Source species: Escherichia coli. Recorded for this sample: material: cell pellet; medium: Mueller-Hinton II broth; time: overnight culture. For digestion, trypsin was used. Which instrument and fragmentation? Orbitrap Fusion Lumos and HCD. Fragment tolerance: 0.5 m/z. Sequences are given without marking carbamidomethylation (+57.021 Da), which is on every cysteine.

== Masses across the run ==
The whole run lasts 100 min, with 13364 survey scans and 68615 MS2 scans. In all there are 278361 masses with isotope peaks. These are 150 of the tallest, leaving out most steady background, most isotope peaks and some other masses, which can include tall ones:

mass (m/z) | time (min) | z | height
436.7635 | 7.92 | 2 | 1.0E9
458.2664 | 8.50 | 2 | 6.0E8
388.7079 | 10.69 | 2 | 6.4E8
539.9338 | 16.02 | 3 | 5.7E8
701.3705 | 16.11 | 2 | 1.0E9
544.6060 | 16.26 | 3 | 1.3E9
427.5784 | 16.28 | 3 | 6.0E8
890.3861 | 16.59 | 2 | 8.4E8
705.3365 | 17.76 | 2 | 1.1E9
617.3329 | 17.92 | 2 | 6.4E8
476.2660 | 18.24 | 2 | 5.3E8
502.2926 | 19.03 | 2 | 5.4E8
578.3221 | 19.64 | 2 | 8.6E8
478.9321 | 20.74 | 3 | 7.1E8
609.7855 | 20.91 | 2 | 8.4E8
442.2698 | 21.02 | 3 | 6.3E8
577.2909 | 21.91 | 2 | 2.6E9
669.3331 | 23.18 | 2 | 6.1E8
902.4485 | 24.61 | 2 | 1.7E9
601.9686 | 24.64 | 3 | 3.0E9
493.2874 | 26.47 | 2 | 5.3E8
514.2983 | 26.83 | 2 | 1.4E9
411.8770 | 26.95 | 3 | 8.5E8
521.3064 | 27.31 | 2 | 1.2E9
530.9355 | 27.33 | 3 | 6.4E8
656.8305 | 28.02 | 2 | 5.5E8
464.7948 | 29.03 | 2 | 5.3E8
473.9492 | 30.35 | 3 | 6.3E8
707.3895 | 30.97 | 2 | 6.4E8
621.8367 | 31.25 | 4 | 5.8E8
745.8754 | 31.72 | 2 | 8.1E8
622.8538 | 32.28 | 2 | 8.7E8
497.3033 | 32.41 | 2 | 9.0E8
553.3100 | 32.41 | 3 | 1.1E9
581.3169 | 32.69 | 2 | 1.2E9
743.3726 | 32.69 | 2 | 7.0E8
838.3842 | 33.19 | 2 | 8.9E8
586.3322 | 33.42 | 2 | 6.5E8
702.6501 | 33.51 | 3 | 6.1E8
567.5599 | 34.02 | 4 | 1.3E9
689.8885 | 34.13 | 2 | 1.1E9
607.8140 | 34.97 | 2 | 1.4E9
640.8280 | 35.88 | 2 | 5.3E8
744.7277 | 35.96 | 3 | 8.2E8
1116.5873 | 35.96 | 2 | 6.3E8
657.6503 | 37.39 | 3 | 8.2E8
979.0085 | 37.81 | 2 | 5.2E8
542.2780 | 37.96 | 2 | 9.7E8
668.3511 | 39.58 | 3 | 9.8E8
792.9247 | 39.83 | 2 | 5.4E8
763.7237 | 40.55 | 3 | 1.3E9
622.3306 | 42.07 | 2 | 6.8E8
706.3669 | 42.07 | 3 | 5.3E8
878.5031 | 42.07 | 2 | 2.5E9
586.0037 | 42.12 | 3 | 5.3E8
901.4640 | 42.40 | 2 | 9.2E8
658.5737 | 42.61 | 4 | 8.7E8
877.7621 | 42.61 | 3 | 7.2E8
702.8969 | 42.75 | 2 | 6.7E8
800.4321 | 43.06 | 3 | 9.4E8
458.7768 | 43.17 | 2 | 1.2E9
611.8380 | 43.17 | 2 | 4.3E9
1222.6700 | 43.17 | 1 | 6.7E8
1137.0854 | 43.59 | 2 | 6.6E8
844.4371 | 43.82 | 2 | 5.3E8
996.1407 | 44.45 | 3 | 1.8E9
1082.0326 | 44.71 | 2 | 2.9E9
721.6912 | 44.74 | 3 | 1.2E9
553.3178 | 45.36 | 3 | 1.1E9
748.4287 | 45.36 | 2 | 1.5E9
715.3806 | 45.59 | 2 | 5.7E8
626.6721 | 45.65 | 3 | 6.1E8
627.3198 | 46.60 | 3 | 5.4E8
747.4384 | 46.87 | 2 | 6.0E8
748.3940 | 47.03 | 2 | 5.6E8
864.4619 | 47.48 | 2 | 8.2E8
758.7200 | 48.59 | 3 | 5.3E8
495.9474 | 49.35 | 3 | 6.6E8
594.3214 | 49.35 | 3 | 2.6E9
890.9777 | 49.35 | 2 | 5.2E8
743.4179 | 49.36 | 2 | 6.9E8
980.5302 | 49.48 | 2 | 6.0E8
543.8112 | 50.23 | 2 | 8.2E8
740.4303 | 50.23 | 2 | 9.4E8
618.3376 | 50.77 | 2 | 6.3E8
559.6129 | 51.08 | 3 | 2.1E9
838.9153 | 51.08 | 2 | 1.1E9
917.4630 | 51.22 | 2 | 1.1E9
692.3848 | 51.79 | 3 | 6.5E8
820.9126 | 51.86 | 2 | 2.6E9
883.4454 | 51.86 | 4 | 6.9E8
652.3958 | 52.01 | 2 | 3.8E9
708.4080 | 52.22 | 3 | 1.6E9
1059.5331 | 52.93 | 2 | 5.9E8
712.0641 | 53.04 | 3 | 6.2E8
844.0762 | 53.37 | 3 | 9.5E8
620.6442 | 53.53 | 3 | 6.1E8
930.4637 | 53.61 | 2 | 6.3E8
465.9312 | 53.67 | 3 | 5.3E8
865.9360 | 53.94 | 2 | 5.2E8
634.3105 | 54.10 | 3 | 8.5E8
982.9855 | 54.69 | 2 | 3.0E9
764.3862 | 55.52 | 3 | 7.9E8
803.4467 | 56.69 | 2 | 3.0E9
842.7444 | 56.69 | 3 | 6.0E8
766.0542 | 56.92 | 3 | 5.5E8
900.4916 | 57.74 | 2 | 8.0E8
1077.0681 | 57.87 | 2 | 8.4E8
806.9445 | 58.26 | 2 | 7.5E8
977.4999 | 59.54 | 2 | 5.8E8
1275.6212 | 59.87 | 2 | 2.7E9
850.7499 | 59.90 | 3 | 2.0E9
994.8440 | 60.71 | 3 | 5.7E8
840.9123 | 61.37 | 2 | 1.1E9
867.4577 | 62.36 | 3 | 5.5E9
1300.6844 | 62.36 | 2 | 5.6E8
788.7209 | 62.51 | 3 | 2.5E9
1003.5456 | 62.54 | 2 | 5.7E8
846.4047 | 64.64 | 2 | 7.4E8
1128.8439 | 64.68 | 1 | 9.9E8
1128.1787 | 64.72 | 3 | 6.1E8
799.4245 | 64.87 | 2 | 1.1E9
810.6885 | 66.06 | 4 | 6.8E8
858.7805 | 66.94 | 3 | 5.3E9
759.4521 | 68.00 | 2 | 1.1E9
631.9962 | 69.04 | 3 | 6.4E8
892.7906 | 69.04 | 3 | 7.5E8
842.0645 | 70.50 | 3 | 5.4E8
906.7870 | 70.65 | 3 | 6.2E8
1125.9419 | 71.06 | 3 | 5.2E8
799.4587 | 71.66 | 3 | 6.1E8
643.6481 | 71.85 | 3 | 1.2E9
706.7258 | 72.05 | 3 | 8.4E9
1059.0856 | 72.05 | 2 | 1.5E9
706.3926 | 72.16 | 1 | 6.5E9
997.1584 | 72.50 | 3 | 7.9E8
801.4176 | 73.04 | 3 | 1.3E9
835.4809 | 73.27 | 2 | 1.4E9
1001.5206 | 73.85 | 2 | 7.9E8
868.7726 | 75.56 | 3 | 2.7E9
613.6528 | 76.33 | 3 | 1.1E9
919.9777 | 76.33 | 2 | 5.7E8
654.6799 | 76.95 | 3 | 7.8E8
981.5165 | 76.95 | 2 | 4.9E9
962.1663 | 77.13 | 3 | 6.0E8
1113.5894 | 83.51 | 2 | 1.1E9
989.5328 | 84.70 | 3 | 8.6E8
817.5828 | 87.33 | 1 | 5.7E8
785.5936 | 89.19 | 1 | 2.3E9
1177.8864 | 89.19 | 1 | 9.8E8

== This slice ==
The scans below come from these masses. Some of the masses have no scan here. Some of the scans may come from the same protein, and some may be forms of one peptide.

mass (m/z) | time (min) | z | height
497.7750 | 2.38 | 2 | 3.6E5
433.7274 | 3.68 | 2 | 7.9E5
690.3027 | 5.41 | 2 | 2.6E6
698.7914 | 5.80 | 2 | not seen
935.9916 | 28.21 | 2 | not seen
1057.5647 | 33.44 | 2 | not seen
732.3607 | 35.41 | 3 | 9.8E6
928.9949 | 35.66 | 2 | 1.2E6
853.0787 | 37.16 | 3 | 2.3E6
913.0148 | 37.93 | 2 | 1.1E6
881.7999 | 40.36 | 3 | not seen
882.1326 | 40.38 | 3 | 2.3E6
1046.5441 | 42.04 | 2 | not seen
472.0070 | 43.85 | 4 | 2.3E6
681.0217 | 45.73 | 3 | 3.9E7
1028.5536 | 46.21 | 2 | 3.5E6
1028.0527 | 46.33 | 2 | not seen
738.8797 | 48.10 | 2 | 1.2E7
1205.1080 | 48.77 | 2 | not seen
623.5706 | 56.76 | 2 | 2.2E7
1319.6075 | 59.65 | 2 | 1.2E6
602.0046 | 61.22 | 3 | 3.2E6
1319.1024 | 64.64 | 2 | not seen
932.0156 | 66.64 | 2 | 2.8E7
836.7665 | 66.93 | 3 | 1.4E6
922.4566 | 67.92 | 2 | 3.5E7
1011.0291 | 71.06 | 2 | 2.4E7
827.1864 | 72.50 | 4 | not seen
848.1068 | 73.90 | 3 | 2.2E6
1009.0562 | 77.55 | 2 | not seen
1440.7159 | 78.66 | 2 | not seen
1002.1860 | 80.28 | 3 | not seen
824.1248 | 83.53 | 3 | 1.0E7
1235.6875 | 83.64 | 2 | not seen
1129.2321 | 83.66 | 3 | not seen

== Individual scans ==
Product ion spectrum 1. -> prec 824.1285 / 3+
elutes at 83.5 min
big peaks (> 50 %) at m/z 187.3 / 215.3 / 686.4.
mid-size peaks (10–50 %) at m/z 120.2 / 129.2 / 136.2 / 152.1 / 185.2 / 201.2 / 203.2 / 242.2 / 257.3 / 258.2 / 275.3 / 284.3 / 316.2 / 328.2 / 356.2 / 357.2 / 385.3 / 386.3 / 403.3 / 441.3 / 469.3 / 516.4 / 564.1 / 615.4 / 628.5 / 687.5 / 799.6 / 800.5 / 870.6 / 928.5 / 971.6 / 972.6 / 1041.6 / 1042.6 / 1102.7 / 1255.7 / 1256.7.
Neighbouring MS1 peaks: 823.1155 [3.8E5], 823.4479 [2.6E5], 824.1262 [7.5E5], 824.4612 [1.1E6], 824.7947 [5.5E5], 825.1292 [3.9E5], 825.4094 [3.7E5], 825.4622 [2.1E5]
Best match: TLLGADDKAGIAEIMTALAVLQQK [near certain]
Peak assignments:
mz,ion
129.2,y1-H2O
187.3,a2
215.3,b2
257.3,y2-H2O
258.2,y2-NH3
275.3,y2
328.2,b3
357.2,a4
385.3,b4
386.3,y3-NH3
403.3,y3
516.4,y4
564.1,b12²⁺
615.4,y5
628.5,b13²⁺
686.4,y6 or b7
799.6,y7
800.5,y7 isotope
870.6,y8
928.5,b19²⁺
971.6,y9
972.6,y9 isotope
1102.7,y10
1255.7,b13
1256.7,b13 isotope

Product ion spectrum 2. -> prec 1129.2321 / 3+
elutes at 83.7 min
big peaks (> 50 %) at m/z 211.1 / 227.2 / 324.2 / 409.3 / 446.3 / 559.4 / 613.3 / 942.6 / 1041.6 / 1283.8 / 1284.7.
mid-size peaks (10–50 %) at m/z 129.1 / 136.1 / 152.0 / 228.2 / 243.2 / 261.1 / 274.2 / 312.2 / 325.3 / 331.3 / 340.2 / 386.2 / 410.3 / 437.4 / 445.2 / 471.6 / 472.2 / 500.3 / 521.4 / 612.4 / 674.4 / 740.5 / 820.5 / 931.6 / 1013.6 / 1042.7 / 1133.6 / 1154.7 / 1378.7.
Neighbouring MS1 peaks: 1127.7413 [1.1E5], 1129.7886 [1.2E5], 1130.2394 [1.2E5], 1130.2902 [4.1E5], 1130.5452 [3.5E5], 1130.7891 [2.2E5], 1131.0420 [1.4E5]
Best match: RNDILQMAVLEPELCILDESDSGLDIDALK [very likely]
Peak assignments:
mz,ion
129.1,y1-H2O or a1
136.1,b2²⁺
243.2,a2
331.3,y3
386.2,b3
446.3,y4
521.4,b9²⁺
559.4,y5
612.4,b5
674.4,y6
740.5,b6
931.6,y9
942.6,b8
1013.6,a9
1041.6,b9
1042.7,b9 isotope
1133.6,y11
1154.7,b10
1283.8,b11
1284.7,b11 isotope
1378.7,y25-H2O²⁺

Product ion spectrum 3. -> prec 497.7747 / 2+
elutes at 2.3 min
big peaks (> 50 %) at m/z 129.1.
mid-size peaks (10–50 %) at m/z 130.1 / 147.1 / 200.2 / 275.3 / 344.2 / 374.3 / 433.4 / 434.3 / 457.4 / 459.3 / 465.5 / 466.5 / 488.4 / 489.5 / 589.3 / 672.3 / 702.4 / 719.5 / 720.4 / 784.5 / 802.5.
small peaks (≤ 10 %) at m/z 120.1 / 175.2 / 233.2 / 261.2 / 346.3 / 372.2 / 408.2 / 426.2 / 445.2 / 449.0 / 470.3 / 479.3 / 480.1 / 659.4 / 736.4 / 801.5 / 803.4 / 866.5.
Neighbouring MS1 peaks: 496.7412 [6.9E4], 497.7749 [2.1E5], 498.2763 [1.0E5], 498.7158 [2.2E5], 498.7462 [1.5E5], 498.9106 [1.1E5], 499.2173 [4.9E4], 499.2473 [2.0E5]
Best match: KM(+15.99)MEIAKK [near certain]
Peak assignments:
mz,ion
129.1,y1-H2O
147.1,y1
275.3,y2
346.3,y3
459.3,y4
702.4,y6-NH3 or b6-H2O
719.5,y6
720.4,b6
866.5,y7

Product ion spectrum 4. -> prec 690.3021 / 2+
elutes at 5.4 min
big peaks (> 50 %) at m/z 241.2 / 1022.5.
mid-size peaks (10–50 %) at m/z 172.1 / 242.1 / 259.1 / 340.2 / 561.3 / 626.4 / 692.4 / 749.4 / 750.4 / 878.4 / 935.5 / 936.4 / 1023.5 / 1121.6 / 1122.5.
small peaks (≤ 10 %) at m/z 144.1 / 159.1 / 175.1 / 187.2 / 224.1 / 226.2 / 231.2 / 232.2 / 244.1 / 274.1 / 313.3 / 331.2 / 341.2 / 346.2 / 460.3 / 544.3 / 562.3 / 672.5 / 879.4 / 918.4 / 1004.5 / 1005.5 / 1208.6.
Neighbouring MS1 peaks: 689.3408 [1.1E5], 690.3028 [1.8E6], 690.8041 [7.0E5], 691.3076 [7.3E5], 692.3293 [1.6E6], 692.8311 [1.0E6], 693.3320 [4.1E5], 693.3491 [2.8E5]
Best match: NGSVSGEGMTNNGR [near certain]
Peak assignments:
mz,ion
144.1,a2
172.1,b2
175.1,y1
231.2,a3
232.2,y2
241.2,b3-H2O
259.1,b3
340.2,b4-H2O
346.2,y3
460.3,y4
544.3,y5-NH3
561.3,y5
562.3,y5 isotope
692.4,y6
749.4,y7
750.4,y7 isotope
878.4,y8
879.4,y8 isotope
918.4,y9-NH3
935.5,y9
936.4,y9 isotope
1004.5,y10-H2O
1005.5,y10-NH3
1022.5,y10
1023.5,y10 isotope
1121.6,y11
1122.5,y11 isotope
1208.6,y12

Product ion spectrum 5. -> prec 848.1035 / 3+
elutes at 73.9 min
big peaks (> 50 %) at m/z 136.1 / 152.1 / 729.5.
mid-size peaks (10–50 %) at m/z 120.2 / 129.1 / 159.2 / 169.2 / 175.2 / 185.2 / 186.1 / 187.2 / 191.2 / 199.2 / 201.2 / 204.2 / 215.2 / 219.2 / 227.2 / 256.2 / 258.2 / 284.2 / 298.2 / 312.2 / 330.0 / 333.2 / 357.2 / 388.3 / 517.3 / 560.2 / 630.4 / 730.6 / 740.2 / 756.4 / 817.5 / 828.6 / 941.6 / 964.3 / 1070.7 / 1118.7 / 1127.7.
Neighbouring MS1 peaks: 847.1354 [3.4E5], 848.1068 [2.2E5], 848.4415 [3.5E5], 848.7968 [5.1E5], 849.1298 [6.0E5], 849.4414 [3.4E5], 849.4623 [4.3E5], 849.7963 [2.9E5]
Best match: AFNPWPMSWLEIEGQPVKVWK [very likely]
Peak assignments:
mz,ion
120.2,imm F
129.1,y1-H2O
159.2,imm W
191.2,a2
201.2,b2-H2O
219.2,b2
333.2,y2 or b3
357.2,b6²⁺
560.2,y4
756.4,y6
941.6,y8
964.3,y16²⁺
1070.7,y9

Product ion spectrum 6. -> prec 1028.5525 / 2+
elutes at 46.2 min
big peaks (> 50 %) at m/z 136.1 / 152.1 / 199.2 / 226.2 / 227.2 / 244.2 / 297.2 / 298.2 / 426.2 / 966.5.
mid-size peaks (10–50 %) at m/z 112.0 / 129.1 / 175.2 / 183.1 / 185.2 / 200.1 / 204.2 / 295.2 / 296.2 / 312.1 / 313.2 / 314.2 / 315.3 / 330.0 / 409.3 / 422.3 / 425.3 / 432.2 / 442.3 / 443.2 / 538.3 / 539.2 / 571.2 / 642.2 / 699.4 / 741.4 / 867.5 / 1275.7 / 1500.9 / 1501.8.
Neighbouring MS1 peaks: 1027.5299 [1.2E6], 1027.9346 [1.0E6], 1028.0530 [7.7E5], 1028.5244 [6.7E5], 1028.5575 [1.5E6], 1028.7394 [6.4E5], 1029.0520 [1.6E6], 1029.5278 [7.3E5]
Best match: ILALAETNAELEKLDAEGR [toss-up]; or QFAPNGILTGIYQDLLHR [long shot]
More than one peptide fits the precursor and some of the fragments.
Peak assignments, assuming the first:
mz,ion
175.2,y1
199.2,a2
227.2,b2
432.2,y4

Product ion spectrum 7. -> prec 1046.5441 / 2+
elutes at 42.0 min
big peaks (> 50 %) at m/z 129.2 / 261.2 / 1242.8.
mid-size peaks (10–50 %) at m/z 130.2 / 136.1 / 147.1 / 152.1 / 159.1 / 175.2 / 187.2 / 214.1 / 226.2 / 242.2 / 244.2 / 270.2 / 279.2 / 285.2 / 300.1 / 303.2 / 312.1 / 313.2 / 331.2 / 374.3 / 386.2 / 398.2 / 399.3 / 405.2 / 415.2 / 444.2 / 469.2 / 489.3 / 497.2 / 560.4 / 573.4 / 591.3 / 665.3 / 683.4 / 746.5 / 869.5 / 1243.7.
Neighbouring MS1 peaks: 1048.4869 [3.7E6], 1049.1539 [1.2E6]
Best match: GSSVMFLKPGDQVSVADLNK [very likely]
Peak assignments:
mz,ion
129.2,y1-H2O
147.1,y1
214.1,b3-H2O
244.2,y2-NH3
261.2,y2
303.2,a4
313.2,b4-H2O
331.2,b4
374.3,y3
444.2,b5-H2O
489.3,y4
560.4,y5
573.4,y11²⁺
591.3,b6-H2O
746.5,y7
1242.8,y12
1243.7,y12 isotope

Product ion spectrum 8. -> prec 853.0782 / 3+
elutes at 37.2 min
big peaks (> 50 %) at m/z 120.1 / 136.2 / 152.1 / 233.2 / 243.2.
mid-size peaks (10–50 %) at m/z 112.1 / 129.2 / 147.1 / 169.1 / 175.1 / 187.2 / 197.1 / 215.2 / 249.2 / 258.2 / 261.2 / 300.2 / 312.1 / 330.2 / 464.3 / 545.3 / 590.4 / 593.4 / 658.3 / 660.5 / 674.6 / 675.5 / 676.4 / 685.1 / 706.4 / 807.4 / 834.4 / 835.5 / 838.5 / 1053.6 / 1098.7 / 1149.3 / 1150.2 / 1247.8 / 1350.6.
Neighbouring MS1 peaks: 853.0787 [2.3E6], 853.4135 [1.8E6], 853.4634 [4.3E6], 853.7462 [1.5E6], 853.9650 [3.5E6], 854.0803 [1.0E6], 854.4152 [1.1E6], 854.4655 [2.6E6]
Best match: LFTGGYNYHGKHEFVTLEGMEK [very likely]
Peak assignments:
mz,ion
120.1,imm F
129.2,y1-H2O
136.2,imm Y
147.1,y1
233.2,a2
243.2,b2-H2O
258.2,y2-H2O
261.2,b2
464.3,y4
593.4,y5
660.5,y11²⁺
706.4,y6
807.4,y7
1053.6,y9
1098.7,y19²⁺
1149.3,y20²⁺

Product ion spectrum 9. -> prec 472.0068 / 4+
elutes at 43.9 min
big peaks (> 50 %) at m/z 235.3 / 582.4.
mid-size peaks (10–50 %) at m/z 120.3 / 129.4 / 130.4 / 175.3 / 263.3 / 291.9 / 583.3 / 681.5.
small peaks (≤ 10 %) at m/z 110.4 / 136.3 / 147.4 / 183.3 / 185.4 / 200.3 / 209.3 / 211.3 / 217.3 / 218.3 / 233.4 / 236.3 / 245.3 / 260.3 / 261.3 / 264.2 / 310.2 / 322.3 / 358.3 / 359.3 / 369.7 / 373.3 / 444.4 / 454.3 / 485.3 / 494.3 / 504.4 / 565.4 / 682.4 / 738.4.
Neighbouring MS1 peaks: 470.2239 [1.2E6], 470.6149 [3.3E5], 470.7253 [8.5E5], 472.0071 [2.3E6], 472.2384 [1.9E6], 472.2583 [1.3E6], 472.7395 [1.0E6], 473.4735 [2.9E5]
Best match: MAPLVHALAKDPFFEAK [very likely]
Peak assignments:
mz,ion
120.3,imm F
129.4,y1-H2O
147.4,y1
175.3,a2
200.3,y2-H2O
218.3,y2
738.4,y6

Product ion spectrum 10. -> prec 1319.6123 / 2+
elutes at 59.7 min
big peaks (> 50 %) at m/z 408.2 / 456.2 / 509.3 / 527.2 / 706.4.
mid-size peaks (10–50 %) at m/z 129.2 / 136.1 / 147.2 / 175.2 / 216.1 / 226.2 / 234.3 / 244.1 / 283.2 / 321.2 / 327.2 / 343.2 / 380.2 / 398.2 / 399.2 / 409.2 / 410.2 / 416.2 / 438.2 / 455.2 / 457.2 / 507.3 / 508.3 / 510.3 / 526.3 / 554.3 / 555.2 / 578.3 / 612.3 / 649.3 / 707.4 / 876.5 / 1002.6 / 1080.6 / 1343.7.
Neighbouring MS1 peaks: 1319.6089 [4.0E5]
Best match: QN(+0.98)GDGVGGSITYDYEGFGIGAAVSSSK as its M+1 isotope [likely]; or Q(+0.98)NGDGVGGSITYDYEGFGIGAAVSSSK as its M+1 isotope [long shot]
Peak assignments, assuming the first:
mz,ion
129.2,y1-H2O
136.1,imm Y
147.2,y1
216.1,a2
226.2,b2-H2O
234.3,y2
244.1,b2
283.2,b3-H2O
321.2,y3
398.2,b4-H2O
408.2,y4
409.2,y4 isotope
416.2,b4
455.2,b5-H2O
456.2,b5-NH3
457.2,b5-NH3 isotope
507.3,y5
554.3,b6-H2O
555.2,b6-NH3
578.3,y6
612.3,b7-NH3
649.3,y7
706.4,y8
707.4,y8 isotope
876.5,y10
1080.6,y12

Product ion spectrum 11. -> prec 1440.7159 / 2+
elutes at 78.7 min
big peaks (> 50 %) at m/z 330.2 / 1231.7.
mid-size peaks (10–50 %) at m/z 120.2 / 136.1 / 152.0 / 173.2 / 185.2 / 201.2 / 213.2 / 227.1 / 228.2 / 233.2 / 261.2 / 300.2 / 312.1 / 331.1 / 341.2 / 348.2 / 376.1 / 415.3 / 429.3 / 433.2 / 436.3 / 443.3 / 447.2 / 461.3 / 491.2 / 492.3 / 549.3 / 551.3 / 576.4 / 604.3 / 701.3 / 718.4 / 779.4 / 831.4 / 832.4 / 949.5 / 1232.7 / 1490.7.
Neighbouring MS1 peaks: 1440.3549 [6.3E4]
Best match: LFSIVPDYDLNIMQPGQGLTEITCR [very likely]
Peak assignments:
mz,ion
120.2,imm F
136.1,imm Y
233.2,a2
261.2,b2
330.2,b3-H2O
348.2,b3
433.2,a4
436.3,y3
443.3,b4-H2O
461.3,b4
549.3,y4
779.4,y6
949.5,y8
1231.7,y11
1232.7,y11 isotope
1490.7,y13

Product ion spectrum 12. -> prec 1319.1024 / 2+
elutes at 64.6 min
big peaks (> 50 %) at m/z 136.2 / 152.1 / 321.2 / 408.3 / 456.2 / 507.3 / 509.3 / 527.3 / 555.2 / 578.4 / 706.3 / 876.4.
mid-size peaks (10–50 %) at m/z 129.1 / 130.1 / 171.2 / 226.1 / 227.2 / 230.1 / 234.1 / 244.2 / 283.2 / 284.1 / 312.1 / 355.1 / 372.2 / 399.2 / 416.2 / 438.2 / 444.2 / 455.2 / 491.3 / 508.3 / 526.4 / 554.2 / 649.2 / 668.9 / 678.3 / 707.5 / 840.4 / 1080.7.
Best match: QN(+0.98)GDGVGGSITYDYEGFGIGAAVSSSK [likely]; or Q(+0.98)NGDGVGGSITYDYEGFGIGAAVSSSK [long shot]
Peak assignments, assuming the first:
mz,ion
129.1,y1-H2O
136.2,imm Y
226.1,b2-H2O
234.1,y2
244.2,b2
283.2,b3-H2O
284.1,b3-NH3
321.2,y3
399.2,b4-NH3
408.3,y4
416.2,b4
455.2,b5-H2O
456.2,b5-NH3
507.3,y5
554.2,b6-H2O
555.2,b6-NH3
578.4,y6
649.2,y7
678.3,y14-H2O²⁺ or y14-NH3²⁺
706.3,y8
707.5,y8 isotope
876.4,y10
1080.7,y12

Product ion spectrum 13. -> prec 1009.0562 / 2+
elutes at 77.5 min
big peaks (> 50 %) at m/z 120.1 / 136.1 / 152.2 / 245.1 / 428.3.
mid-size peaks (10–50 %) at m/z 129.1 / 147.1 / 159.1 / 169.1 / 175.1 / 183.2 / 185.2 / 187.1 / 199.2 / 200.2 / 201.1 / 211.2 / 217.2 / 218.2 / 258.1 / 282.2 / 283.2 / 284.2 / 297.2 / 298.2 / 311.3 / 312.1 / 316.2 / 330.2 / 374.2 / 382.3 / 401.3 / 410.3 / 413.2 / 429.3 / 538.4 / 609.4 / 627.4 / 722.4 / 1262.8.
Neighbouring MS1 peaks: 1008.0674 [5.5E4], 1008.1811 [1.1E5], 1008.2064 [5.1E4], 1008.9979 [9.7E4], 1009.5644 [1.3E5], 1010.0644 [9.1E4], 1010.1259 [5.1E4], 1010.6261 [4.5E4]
Best match: YFAPFEPAQIQALIPLAK [very likely]
Peak assignments:
mz,ion
120.1,imm F
129.1,y1-H2O
147.1,y1
201.1,y2-NH3
283.2,a2
311.3,b2
382.3,b3
410.3,y4-H2O
428.3,y4
429.3,y4 isotope
1262.8,y12

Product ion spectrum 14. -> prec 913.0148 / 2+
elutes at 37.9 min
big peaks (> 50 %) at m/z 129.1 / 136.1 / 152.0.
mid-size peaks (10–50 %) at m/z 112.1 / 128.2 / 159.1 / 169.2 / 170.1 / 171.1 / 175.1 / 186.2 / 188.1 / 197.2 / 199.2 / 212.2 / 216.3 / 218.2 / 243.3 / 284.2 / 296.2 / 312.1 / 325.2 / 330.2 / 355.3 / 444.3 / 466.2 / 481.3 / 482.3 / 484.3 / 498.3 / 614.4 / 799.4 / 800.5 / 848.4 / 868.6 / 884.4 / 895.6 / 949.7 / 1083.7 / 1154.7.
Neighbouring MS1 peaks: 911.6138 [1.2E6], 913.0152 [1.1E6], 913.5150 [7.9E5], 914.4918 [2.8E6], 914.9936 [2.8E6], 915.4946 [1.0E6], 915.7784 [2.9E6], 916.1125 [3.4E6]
Best match: SKLDLNALNELPKVDR [very likely]
Peak assignments:
mz,ion
175.1,y1
188.1,a2
199.2,b2-NH3
216.3,b2
444.3,b4
614.4,y5
1083.7,y9
1154.7,y10

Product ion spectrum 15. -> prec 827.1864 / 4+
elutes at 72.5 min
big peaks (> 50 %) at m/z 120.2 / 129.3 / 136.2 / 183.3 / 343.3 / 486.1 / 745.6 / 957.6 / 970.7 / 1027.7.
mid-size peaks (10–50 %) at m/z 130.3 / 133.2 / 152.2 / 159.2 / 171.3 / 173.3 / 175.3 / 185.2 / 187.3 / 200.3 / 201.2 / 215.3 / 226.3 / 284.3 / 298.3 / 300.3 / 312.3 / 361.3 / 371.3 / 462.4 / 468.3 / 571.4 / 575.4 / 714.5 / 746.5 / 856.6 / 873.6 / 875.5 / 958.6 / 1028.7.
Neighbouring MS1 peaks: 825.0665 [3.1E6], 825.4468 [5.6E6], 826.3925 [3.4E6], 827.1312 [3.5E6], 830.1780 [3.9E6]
Best match: LSCPITAEDTSGTLYDKLAELGPQGLITTLK [very likely]
Peak assignments:
mz,ion
136.2,imm Y
173.3,a2
201.2,b2
343.3,b3-H2O or y3-H2O
361.3,y3 or b3
462.4,y4
571.4,b5
575.4,y5
745.6,y7
746.5,y7 isotope
873.6,y8
970.7,y9
1027.7,y10
1028.7,y10 isotope

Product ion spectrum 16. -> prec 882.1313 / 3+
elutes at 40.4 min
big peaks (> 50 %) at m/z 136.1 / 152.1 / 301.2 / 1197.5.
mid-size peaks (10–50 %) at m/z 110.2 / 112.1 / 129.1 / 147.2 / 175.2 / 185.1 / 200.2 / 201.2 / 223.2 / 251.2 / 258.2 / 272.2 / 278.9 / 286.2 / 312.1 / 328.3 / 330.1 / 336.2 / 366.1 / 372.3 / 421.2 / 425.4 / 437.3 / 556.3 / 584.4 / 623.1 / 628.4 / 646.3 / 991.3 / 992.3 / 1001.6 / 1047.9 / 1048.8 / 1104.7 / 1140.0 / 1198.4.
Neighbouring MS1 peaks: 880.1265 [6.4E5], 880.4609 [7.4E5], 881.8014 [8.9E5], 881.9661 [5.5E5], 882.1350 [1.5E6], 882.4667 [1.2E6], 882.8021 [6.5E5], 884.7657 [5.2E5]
Best match: HLDALLSSGHNVVGVFTQPDRPAGR as its M+1 isotope [toss-up]; or HLDALLSSGHN(+0.98)VVGVFTQPDRPAGR [long shot]; or HLDALLSSGHNVVGVFTQ(+0.98)PDRPAGR [long shot]
Peak assignments, assuming the first:
mz,ion
110.2,imm H
152.1,y3²⁺
175.2,y1
223.2,a2
251.2,b2
278.9,y5²⁺
286.2,y3-NH3
336.2,y6²⁺
366.1,b3
437.3,b4
556.3,y5
584.4,y16³⁺
623.1,b12²⁺
991.3,y19²⁺
1047.9,y20²⁺
1140.0,y22²⁺
1197.5,y23²⁺

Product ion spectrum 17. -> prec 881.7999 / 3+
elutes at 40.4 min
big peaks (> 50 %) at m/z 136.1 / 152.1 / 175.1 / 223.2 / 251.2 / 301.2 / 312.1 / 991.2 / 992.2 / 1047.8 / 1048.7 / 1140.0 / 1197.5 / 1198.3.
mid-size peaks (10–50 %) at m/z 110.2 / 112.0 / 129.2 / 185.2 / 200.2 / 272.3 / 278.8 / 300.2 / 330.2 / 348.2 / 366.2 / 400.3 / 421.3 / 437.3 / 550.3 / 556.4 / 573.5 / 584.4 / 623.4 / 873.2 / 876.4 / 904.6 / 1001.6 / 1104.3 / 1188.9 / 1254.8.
Best match: HLDALLSSGHNVVGVFTQPDRPAGR [very likely]
Peak assignments:
mz,ion
110.2,imm H
152.1,y3²⁺
175.1,y1
223.2,a2
251.2,b2
278.8,y5²⁺
348.2,b3-H2O
366.2,b3
400.3,y4
437.3,b4
550.3,b5
556.4,y5
573.5,b11²⁺
584.4,y16³⁺
991.2,y19²⁺
1047.8,y20²⁺
1104.3,y21²⁺
1140.0,y22²⁺
1188.9,y23-NH3²⁺
1197.5,y23²⁺

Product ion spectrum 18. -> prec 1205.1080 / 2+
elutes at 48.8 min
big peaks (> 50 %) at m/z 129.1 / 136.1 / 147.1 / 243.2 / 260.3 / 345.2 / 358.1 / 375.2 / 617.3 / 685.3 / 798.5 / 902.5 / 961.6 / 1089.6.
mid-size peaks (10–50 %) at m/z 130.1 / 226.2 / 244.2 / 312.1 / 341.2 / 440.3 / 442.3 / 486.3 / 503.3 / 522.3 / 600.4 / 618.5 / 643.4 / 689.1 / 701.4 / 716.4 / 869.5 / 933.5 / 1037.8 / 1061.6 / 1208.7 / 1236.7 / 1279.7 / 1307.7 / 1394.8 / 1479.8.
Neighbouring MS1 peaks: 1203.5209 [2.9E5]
Best match: IGRDNEIYQFASIGEVNQDLK [near certain]
Peak assignments:
mz,ion
129.1,y1-H2O
136.1,imm Y
147.1,y1
260.3,y2
375.2,y3
442.3,b4
503.3,y4
617.3,y5
618.5,y5 isotope
685.3,b6
716.4,y6
798.5,b7
902.5,y8
933.5,a8
961.6,b8
1061.6,a9
1089.6,b9
1236.7,b10
1307.7,b11
1394.8,b12

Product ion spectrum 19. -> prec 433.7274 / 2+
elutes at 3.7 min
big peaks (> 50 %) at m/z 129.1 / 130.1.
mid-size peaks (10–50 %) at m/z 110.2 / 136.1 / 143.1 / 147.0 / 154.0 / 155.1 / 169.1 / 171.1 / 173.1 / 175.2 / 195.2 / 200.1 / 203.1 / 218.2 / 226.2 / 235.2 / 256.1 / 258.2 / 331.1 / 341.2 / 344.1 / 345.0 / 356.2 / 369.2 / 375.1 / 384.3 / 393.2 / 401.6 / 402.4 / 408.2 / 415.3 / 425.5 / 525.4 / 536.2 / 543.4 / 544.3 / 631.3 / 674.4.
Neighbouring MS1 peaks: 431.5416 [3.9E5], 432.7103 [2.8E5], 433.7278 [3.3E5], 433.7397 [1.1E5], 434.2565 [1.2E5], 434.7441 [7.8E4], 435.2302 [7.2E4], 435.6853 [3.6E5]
Against scan 3, the neutral mass is about 128.09 Da lighter. Shared peaks include scan 3's y1. Shifted by that mass: scan 3's y3 to 218.2 (y2 here), y4 to 331.1 (y3 here).
Best match: KM(+15.99)MEIAK [very likely]
Peak assignments:
mz,ion
129.1,y1-H2O
147.0,y1
200.1,y2-H2O
218.2,y2
258.2,b2-H2O
331.1,y3
536.2,b4

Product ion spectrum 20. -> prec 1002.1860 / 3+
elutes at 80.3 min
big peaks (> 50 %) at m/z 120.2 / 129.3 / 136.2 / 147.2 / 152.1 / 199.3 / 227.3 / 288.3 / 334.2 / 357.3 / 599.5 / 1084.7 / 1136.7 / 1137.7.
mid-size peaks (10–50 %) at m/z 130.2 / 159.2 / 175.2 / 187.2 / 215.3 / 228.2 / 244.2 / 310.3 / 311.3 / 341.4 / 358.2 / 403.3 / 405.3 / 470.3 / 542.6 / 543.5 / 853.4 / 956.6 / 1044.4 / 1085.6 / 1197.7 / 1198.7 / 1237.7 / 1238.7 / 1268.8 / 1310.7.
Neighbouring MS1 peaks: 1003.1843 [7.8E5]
Best match: EIREELGEQLLLTEITPWTFSDDIR as its M+1 isotope [very likely]
Peak assignments:
mz,ion
120.2,imm F
159.2,imm W
175.2,y1
215.3,a2
288.3,y2
403.3,y3
599.5,b10²⁺
853.4,y7
956.6,b8
1084.7,b9
1085.6,b9 isotope
1136.7,y9
1137.7,y9 isotope
1197.7,b10
1237.7,y10
1238.7,y10 isotope
1310.7,b11

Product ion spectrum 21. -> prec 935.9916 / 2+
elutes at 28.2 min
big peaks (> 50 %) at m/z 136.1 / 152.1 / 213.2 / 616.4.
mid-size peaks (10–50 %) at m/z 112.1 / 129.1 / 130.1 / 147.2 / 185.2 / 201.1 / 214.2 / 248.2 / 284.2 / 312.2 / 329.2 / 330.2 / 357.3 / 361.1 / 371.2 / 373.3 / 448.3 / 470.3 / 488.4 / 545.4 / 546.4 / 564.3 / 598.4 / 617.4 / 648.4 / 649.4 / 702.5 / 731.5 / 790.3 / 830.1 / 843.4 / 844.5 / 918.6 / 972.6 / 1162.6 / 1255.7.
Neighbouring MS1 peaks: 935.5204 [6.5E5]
Best match: VLAEGNADEKLDPASLTK [near certain]
Peak assignments:
mz,ion
129.1,y1-H2O
147.2,y1
185.2,a2
213.2,b2
248.2,y2
284.2,b3
361.1,y3
448.3,y4
470.3,b5
598.4,y6-H2O
616.4,y6
617.4,y6 isotope
731.5,y7
830.1,y16²⁺
844.5,y8
972.6,y9
1255.7,b12

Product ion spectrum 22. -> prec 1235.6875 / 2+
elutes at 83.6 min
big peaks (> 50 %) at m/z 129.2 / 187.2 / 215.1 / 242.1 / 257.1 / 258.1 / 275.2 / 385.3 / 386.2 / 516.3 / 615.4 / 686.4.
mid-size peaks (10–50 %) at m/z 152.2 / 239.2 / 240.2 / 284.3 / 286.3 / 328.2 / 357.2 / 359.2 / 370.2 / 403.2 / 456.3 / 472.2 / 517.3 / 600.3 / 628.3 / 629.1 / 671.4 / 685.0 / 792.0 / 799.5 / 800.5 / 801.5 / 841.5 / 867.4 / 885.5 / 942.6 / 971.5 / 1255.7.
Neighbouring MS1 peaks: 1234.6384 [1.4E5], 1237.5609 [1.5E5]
Same neutral mass as scan 1, in a different charge state and at about the same time. Recurring here: that scan's b13, b13²⁺, y2, y3, y4, y5, y7 and y9.
Best match: TLLGADDKAGIAEIMTALAVLQQK [near certain]
Peak assignments:
mz,ion
187.2,a2
215.1,b2
257.1,y2-H2O
275.2,y2
328.2,b3
385.3,b4
403.2,y3
456.3,b5
516.3,y4
517.3,y4 isotope
615.4,y5
628.3,b13²⁺
685.0,b14²⁺
686.4,y6
792.0,b16-H2O²⁺
799.5,y7
867.4,b9-H2O
885.5,b9
942.6,b10
971.5,y9
1255.7,b13

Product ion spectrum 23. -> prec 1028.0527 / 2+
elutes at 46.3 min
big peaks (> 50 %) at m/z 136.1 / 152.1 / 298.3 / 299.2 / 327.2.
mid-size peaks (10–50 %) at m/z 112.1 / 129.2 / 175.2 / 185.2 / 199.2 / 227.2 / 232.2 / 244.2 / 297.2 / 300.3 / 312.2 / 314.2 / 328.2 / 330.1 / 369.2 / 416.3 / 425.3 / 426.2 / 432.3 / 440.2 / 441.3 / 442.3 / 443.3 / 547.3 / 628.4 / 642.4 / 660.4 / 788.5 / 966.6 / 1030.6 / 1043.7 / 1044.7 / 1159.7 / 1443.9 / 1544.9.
Best match: ILALAETNAQLEKLDAEGR [very likely]
Peak assignments:
mz,ion
175.2,y1
199.2,a2
227.2,b2
232.2,y2
298.3,b3
432.3,y4
547.3,y5
642.4,y6-H2O
660.4,y6
788.5,y7
1030.6,y9

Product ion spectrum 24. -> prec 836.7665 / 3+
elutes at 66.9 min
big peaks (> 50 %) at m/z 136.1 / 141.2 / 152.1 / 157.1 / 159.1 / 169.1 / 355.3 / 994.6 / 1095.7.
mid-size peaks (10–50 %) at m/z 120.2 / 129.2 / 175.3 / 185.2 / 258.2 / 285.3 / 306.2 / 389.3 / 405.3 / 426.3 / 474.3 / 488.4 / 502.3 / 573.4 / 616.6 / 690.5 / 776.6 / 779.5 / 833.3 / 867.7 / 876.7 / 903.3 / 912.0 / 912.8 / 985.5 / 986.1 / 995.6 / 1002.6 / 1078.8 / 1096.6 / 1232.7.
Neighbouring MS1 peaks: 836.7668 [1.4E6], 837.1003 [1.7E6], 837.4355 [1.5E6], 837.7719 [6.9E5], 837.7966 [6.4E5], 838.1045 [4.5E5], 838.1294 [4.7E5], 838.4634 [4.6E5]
Best match: ALPAWFASLGDFHTSQYQVLTR [very likely]
Peak assignments:
mz,ion
120.2,imm F
136.1,imm Y
157.1,a2 or y1-H2O
159.1,imm W
175.3,y1
185.2,b2
258.2,y2-H2O
389.3,y3
488.4,y4
616.6,y5
690.5,y11²⁺
776.6,y13²⁺
779.5,y6
833.3,y14²⁺
867.7,y15-H2O²⁺
876.7,y15²⁺
903.3,y16-H2O²⁺
912.0,y16²⁺
985.5,y17²⁺
994.6,y8
995.6,y8 isotope
1078.8,y18²⁺
1095.7,y9
1096.6,y9 isotope
1232.7,y10

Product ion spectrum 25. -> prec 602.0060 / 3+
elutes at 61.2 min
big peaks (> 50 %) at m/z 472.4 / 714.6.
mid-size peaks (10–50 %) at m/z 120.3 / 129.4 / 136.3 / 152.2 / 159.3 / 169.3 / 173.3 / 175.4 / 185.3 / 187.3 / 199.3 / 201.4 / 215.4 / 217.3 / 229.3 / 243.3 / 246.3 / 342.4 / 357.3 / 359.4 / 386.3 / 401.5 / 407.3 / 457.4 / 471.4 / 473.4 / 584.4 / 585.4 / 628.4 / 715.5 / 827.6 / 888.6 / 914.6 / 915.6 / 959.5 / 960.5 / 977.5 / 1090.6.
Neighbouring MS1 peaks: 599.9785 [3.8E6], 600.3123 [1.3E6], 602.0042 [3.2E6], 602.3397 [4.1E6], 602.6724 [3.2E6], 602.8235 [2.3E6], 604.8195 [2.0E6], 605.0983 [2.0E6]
Best match: APHTPVDTASLLELLAR [near certain]
Peak assignments:
mz,ion
169.3,b2
175.4,y1
229.3,y2-NH3
246.3,y2
342.4,y3-NH3
359.4,y3
401.5,b8-H2O²⁺
407.3,b4
472.4,y4
473.4,y4 isotope
584.4,y5-NH3
714.6,y6
715.5,y6 isotope
827.6,y7
914.6,y8
915.6,y8 isotope
959.5,b10-H2O
960.5,b10-H2O isotope
977.5,b10
1090.6,b11

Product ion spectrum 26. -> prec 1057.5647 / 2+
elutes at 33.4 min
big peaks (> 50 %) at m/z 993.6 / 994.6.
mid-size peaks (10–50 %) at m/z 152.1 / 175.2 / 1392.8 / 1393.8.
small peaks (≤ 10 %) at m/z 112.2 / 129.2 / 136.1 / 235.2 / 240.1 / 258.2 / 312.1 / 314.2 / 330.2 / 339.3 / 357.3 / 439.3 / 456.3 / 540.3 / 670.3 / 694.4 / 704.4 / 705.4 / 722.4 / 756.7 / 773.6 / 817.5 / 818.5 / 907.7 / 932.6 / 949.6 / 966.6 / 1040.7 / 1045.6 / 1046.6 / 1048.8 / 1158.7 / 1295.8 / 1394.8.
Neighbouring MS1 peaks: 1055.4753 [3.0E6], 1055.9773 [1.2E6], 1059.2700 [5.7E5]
Best match: EKVVEHPHILDIAQQAMR [near certain]
Peak assignments:
mz,ion
175.2,y1
240.1,b2-H2O
258.2,b2
339.3,b3-H2O
357.3,b3
439.3,b4-NH3
456.3,b4
694.4,a6
722.4,b6
817.5,y7
818.5,y7 isotope
932.6,y8
1045.6,y9
1046.6,y9 isotope
1048.8,prec-H2O²⁺
1158.7,y10
1295.8,y11
1392.8,y12 or b12-H2O
1393.8,b12-NH3
1394.8,b12-NH3 isotope

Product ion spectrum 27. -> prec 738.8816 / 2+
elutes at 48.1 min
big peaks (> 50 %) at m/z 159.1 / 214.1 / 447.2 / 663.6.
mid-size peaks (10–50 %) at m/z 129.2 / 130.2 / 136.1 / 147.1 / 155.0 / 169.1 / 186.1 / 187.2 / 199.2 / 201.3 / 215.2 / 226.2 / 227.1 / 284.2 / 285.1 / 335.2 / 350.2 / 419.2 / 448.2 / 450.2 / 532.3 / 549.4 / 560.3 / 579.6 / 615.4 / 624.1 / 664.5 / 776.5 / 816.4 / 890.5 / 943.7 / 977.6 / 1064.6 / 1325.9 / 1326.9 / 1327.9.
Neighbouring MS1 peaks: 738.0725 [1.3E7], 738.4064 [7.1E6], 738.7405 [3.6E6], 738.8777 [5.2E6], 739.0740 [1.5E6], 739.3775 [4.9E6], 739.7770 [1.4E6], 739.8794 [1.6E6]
Best match: LLWSSNLNVDGMK [near certain]
Peak assignments:
mz,ion
129.2,y1-H2O
130.2,y1-NH3
147.1,y1
159.1,imm W
199.2,a2
227.1,b2
335.2,y3
450.2,y4
532.3,y5-NH3
549.4,y5
663.6,y6
776.5,y7
890.5,y8
977.6,y9
1064.6,y10

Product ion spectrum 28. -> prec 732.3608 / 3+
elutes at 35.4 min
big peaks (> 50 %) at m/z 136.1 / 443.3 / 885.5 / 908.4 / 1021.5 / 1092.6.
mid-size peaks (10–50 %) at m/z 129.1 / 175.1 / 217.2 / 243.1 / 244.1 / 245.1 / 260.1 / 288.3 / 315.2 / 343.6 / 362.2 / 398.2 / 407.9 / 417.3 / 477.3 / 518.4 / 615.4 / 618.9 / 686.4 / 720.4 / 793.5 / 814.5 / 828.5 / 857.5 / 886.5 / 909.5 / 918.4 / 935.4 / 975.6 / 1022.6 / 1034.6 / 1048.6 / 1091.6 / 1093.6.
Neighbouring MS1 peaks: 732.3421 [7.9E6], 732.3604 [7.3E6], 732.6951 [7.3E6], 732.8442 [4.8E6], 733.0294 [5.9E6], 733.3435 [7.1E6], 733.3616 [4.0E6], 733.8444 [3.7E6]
Best match: RMQAAGAQAYLVNTGWNGTGK as its M+1 isotope [long shot]
Peak assignments:
mz,ion
129.1,a1 or y1-H2O
136.1,imm Y
244.1,b4²⁺
288.3,b2
343.6,b7²⁺
362.2,y4
398.2,b3-H2O
407.9,b8²⁺
443.3,b9²⁺
615.4,b6
686.4,b7
814.5,b8
885.5,b9
886.5,b9 isotope
1048.6,b10

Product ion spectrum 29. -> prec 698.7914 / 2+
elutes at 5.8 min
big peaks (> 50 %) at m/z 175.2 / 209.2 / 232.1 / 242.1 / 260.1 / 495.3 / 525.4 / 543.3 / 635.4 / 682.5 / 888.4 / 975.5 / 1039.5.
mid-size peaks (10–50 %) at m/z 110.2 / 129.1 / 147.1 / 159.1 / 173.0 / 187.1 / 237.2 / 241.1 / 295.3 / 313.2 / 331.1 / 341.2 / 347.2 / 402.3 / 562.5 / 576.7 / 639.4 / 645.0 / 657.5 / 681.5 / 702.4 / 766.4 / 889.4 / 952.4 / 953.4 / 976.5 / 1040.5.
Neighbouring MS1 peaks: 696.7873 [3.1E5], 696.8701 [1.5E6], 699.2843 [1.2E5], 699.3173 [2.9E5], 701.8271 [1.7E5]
Relative to scan 4, the neutral mass is about 16.98 Da heavier. Shared peaks include scan 4's y1 and y2. Moved by the same mass: scan 4's y7 to 766.4, y9 to 952.4, y10 to 1039.5.
Best match: NGSVSGEGM(+15.99)TNN(+0.98)GR [near certain]
Peak assignments:
mz,ion
175.2,y1
232.1,y2
241.1,b3-H2O
242.1,b3-NH3
341.2,b4-NH3
347.2,y3
562.5,y5
766.4,y7
952.4,y9
953.4,y9 isotope
1039.5,y10
1040.5,y10 isotope

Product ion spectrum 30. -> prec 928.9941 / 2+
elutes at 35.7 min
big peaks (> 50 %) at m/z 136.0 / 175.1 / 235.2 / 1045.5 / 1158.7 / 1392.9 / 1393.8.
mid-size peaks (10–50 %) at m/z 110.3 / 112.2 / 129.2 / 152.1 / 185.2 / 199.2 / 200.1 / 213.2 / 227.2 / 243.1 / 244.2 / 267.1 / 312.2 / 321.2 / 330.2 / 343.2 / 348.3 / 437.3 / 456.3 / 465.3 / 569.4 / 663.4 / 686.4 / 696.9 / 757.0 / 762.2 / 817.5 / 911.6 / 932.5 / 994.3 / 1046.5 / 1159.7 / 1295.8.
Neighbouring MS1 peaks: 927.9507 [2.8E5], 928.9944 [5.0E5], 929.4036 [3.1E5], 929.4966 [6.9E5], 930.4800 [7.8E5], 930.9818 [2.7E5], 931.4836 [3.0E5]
Compared with scan 26, the neutral mass is about 257.14 Da lighter. The peaks in common include scan 26's y1, y7, y8, y9, y10 and y11. Shifted by that mass: scan 26's b4 to 199.2 (b2 here), b6 to 465.3 (b4 here).
Best match: VVEHPHILDIAQQAMR [near certain]
Peak assignments:
mz,ion
110.3,imm H
175.1,y1
199.2,b2
437.3,a4
465.3,b4
686.4,y6-H2O
696.9,y12²⁺
817.5,y7
932.5,y8
1045.5,y9
1046.5,y9 isotope
1158.7,y10
1159.7,y10 isotope
1295.8,y11
1392.9,y12
1393.8,y12 isotope

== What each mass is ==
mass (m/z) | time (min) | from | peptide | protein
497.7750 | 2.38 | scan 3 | KM(+15.99)MEIAKK | pepT
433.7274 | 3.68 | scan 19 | KM(+15.99)MEIAK | pepT
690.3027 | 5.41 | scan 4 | NGSVSGEGMTNNGR | ompC
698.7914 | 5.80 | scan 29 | NGSVSGEGM(+15.99)TNN(+0.98)GR | ompC
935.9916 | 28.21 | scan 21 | VLAEGNADEKLDPASLTK | dacC
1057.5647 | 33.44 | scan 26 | EKVVEHPHILDIAQQAMR | pepT
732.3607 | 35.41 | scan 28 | RMQAAGAQAYLVNTGWNGTGK as its M+1 isotope (only a guess) | pckA, if the peptide is right
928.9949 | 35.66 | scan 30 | VVEHPHILDIAQQAMR | pepT
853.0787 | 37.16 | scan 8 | LFTGGYNYHGKHEFVTLEGMEK | pepT
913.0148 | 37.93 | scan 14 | SKLDLNALNELPKVDR | cysH
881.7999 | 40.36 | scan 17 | HLDALLSSGHNVVGVFTQPDRPAGR | fmt
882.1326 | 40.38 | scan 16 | HLDALLSSGHNVVGVFTQPDRPAGR as its M+1 isotope (modification uncertain) | fmt
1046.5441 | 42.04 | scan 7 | GSSVMFLKPGDQVSVADLNK | dacC
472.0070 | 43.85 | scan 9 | MAPLVHALAKDPFFEAK | wecB
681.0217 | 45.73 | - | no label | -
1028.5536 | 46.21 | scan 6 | ILALAETNAELEKLDAEGR (uncertain) | cysH (or a close relative), if the peptide is right
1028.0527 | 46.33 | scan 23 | ILALAETNAQLEKLDAEGR | cysH
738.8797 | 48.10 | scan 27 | LLWSSNLNVDGMK | dacC
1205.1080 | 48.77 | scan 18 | IGRDNEIYQFASIGEVNQDLK | lpxA
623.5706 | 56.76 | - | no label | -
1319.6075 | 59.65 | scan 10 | QN(+0.98)GDGVGGSITYDYEGFGIGAAVSSSK as its M+1 isotope (uncertain) | ompC
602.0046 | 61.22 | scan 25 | APHTPVDTASLLELLAR | amiD
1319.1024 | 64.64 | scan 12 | QN(+0.98)GDGVGGSITYDYEGFGIGAAVSSSK (uncertain) | ompC
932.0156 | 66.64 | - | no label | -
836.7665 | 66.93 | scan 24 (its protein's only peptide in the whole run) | ALPAWFASLGDFHTSQYQVLTR | ampE (rests on one peptide)
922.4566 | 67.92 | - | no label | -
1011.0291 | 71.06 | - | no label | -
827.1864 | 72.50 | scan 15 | LSCPITAEDTSGTLYDKLAELGPQGLITTLK | fmt
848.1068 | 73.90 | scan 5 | AFNPWPMSWLEIEGQPVKVWK | fmt
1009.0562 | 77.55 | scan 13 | YFAPFEPAQIQALIPLAK | amiD
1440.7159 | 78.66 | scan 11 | LFSIVPDYDLNIMQPGQGLTEITCR | wecB
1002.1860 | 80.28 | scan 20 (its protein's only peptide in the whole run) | EIREELGEQLLLTEITPWTFSDDIR as its M+1 isotope | nudI (rests on one peptide)
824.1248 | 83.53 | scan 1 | TLLGADDKAGIAEIMTALAVLQQK | pepT
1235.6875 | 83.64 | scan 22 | TLLGADDKAGIAEIMTALAVLQQK | pepT
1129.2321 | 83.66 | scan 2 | RNDILQMAVLEPELCILDESDSGLDIDALK | sufC

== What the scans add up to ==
- Scans 1, 3, 8, 19, 22, 26 and 30: 6 peptides of Peptidase T (pepT, P65804). These scans cover residues 135-158, 293-300, 324-341 and 371-392 of its 408 residues.
- Scans 4, 10, 12 and 29: 2 peptides of Outer membrane porin C (ompC, Q8XE41). These scans cover residues 174-187 and 192-218 of its 367 residues.
- Scans 5, 15, 16 and 17: 3 peptides of Methionyl-tRNA formyltransferase (fmt, P23882). These scans cover residues 19-43, 155-185 and 230-250 of its 315 residues.
- Scans 7, 21 and 27: 3 peptides of D-alanyl-D-alanine carboxypeptidase DacC (dacC, P08506). These scans cover residues 52-69, 107-126 and 223-235 of its 400 residues.
- Scans 9 and 11: 2 peptides of UDP-N-acetylglucosamine 2-epimerase (wecB, Q8XAR8). These scans cover residues 16-32 and 49-73 of its 376 residues.
- Scans 13 and 25: 2 peptides of N-acetylmuramoyl-L-alanine amidase AmiD (amiD, P75820). These scans cover residues 133-150 and 208-224 of its 276 residues.
- Scans 14 and 23: 2 peptides of Phosphoadenosine 5'-phosphosulfate reductase (cysH, Q8X7U3). These scans cover residues 2-36 of its 244 residues. Scan 6 may belong here too.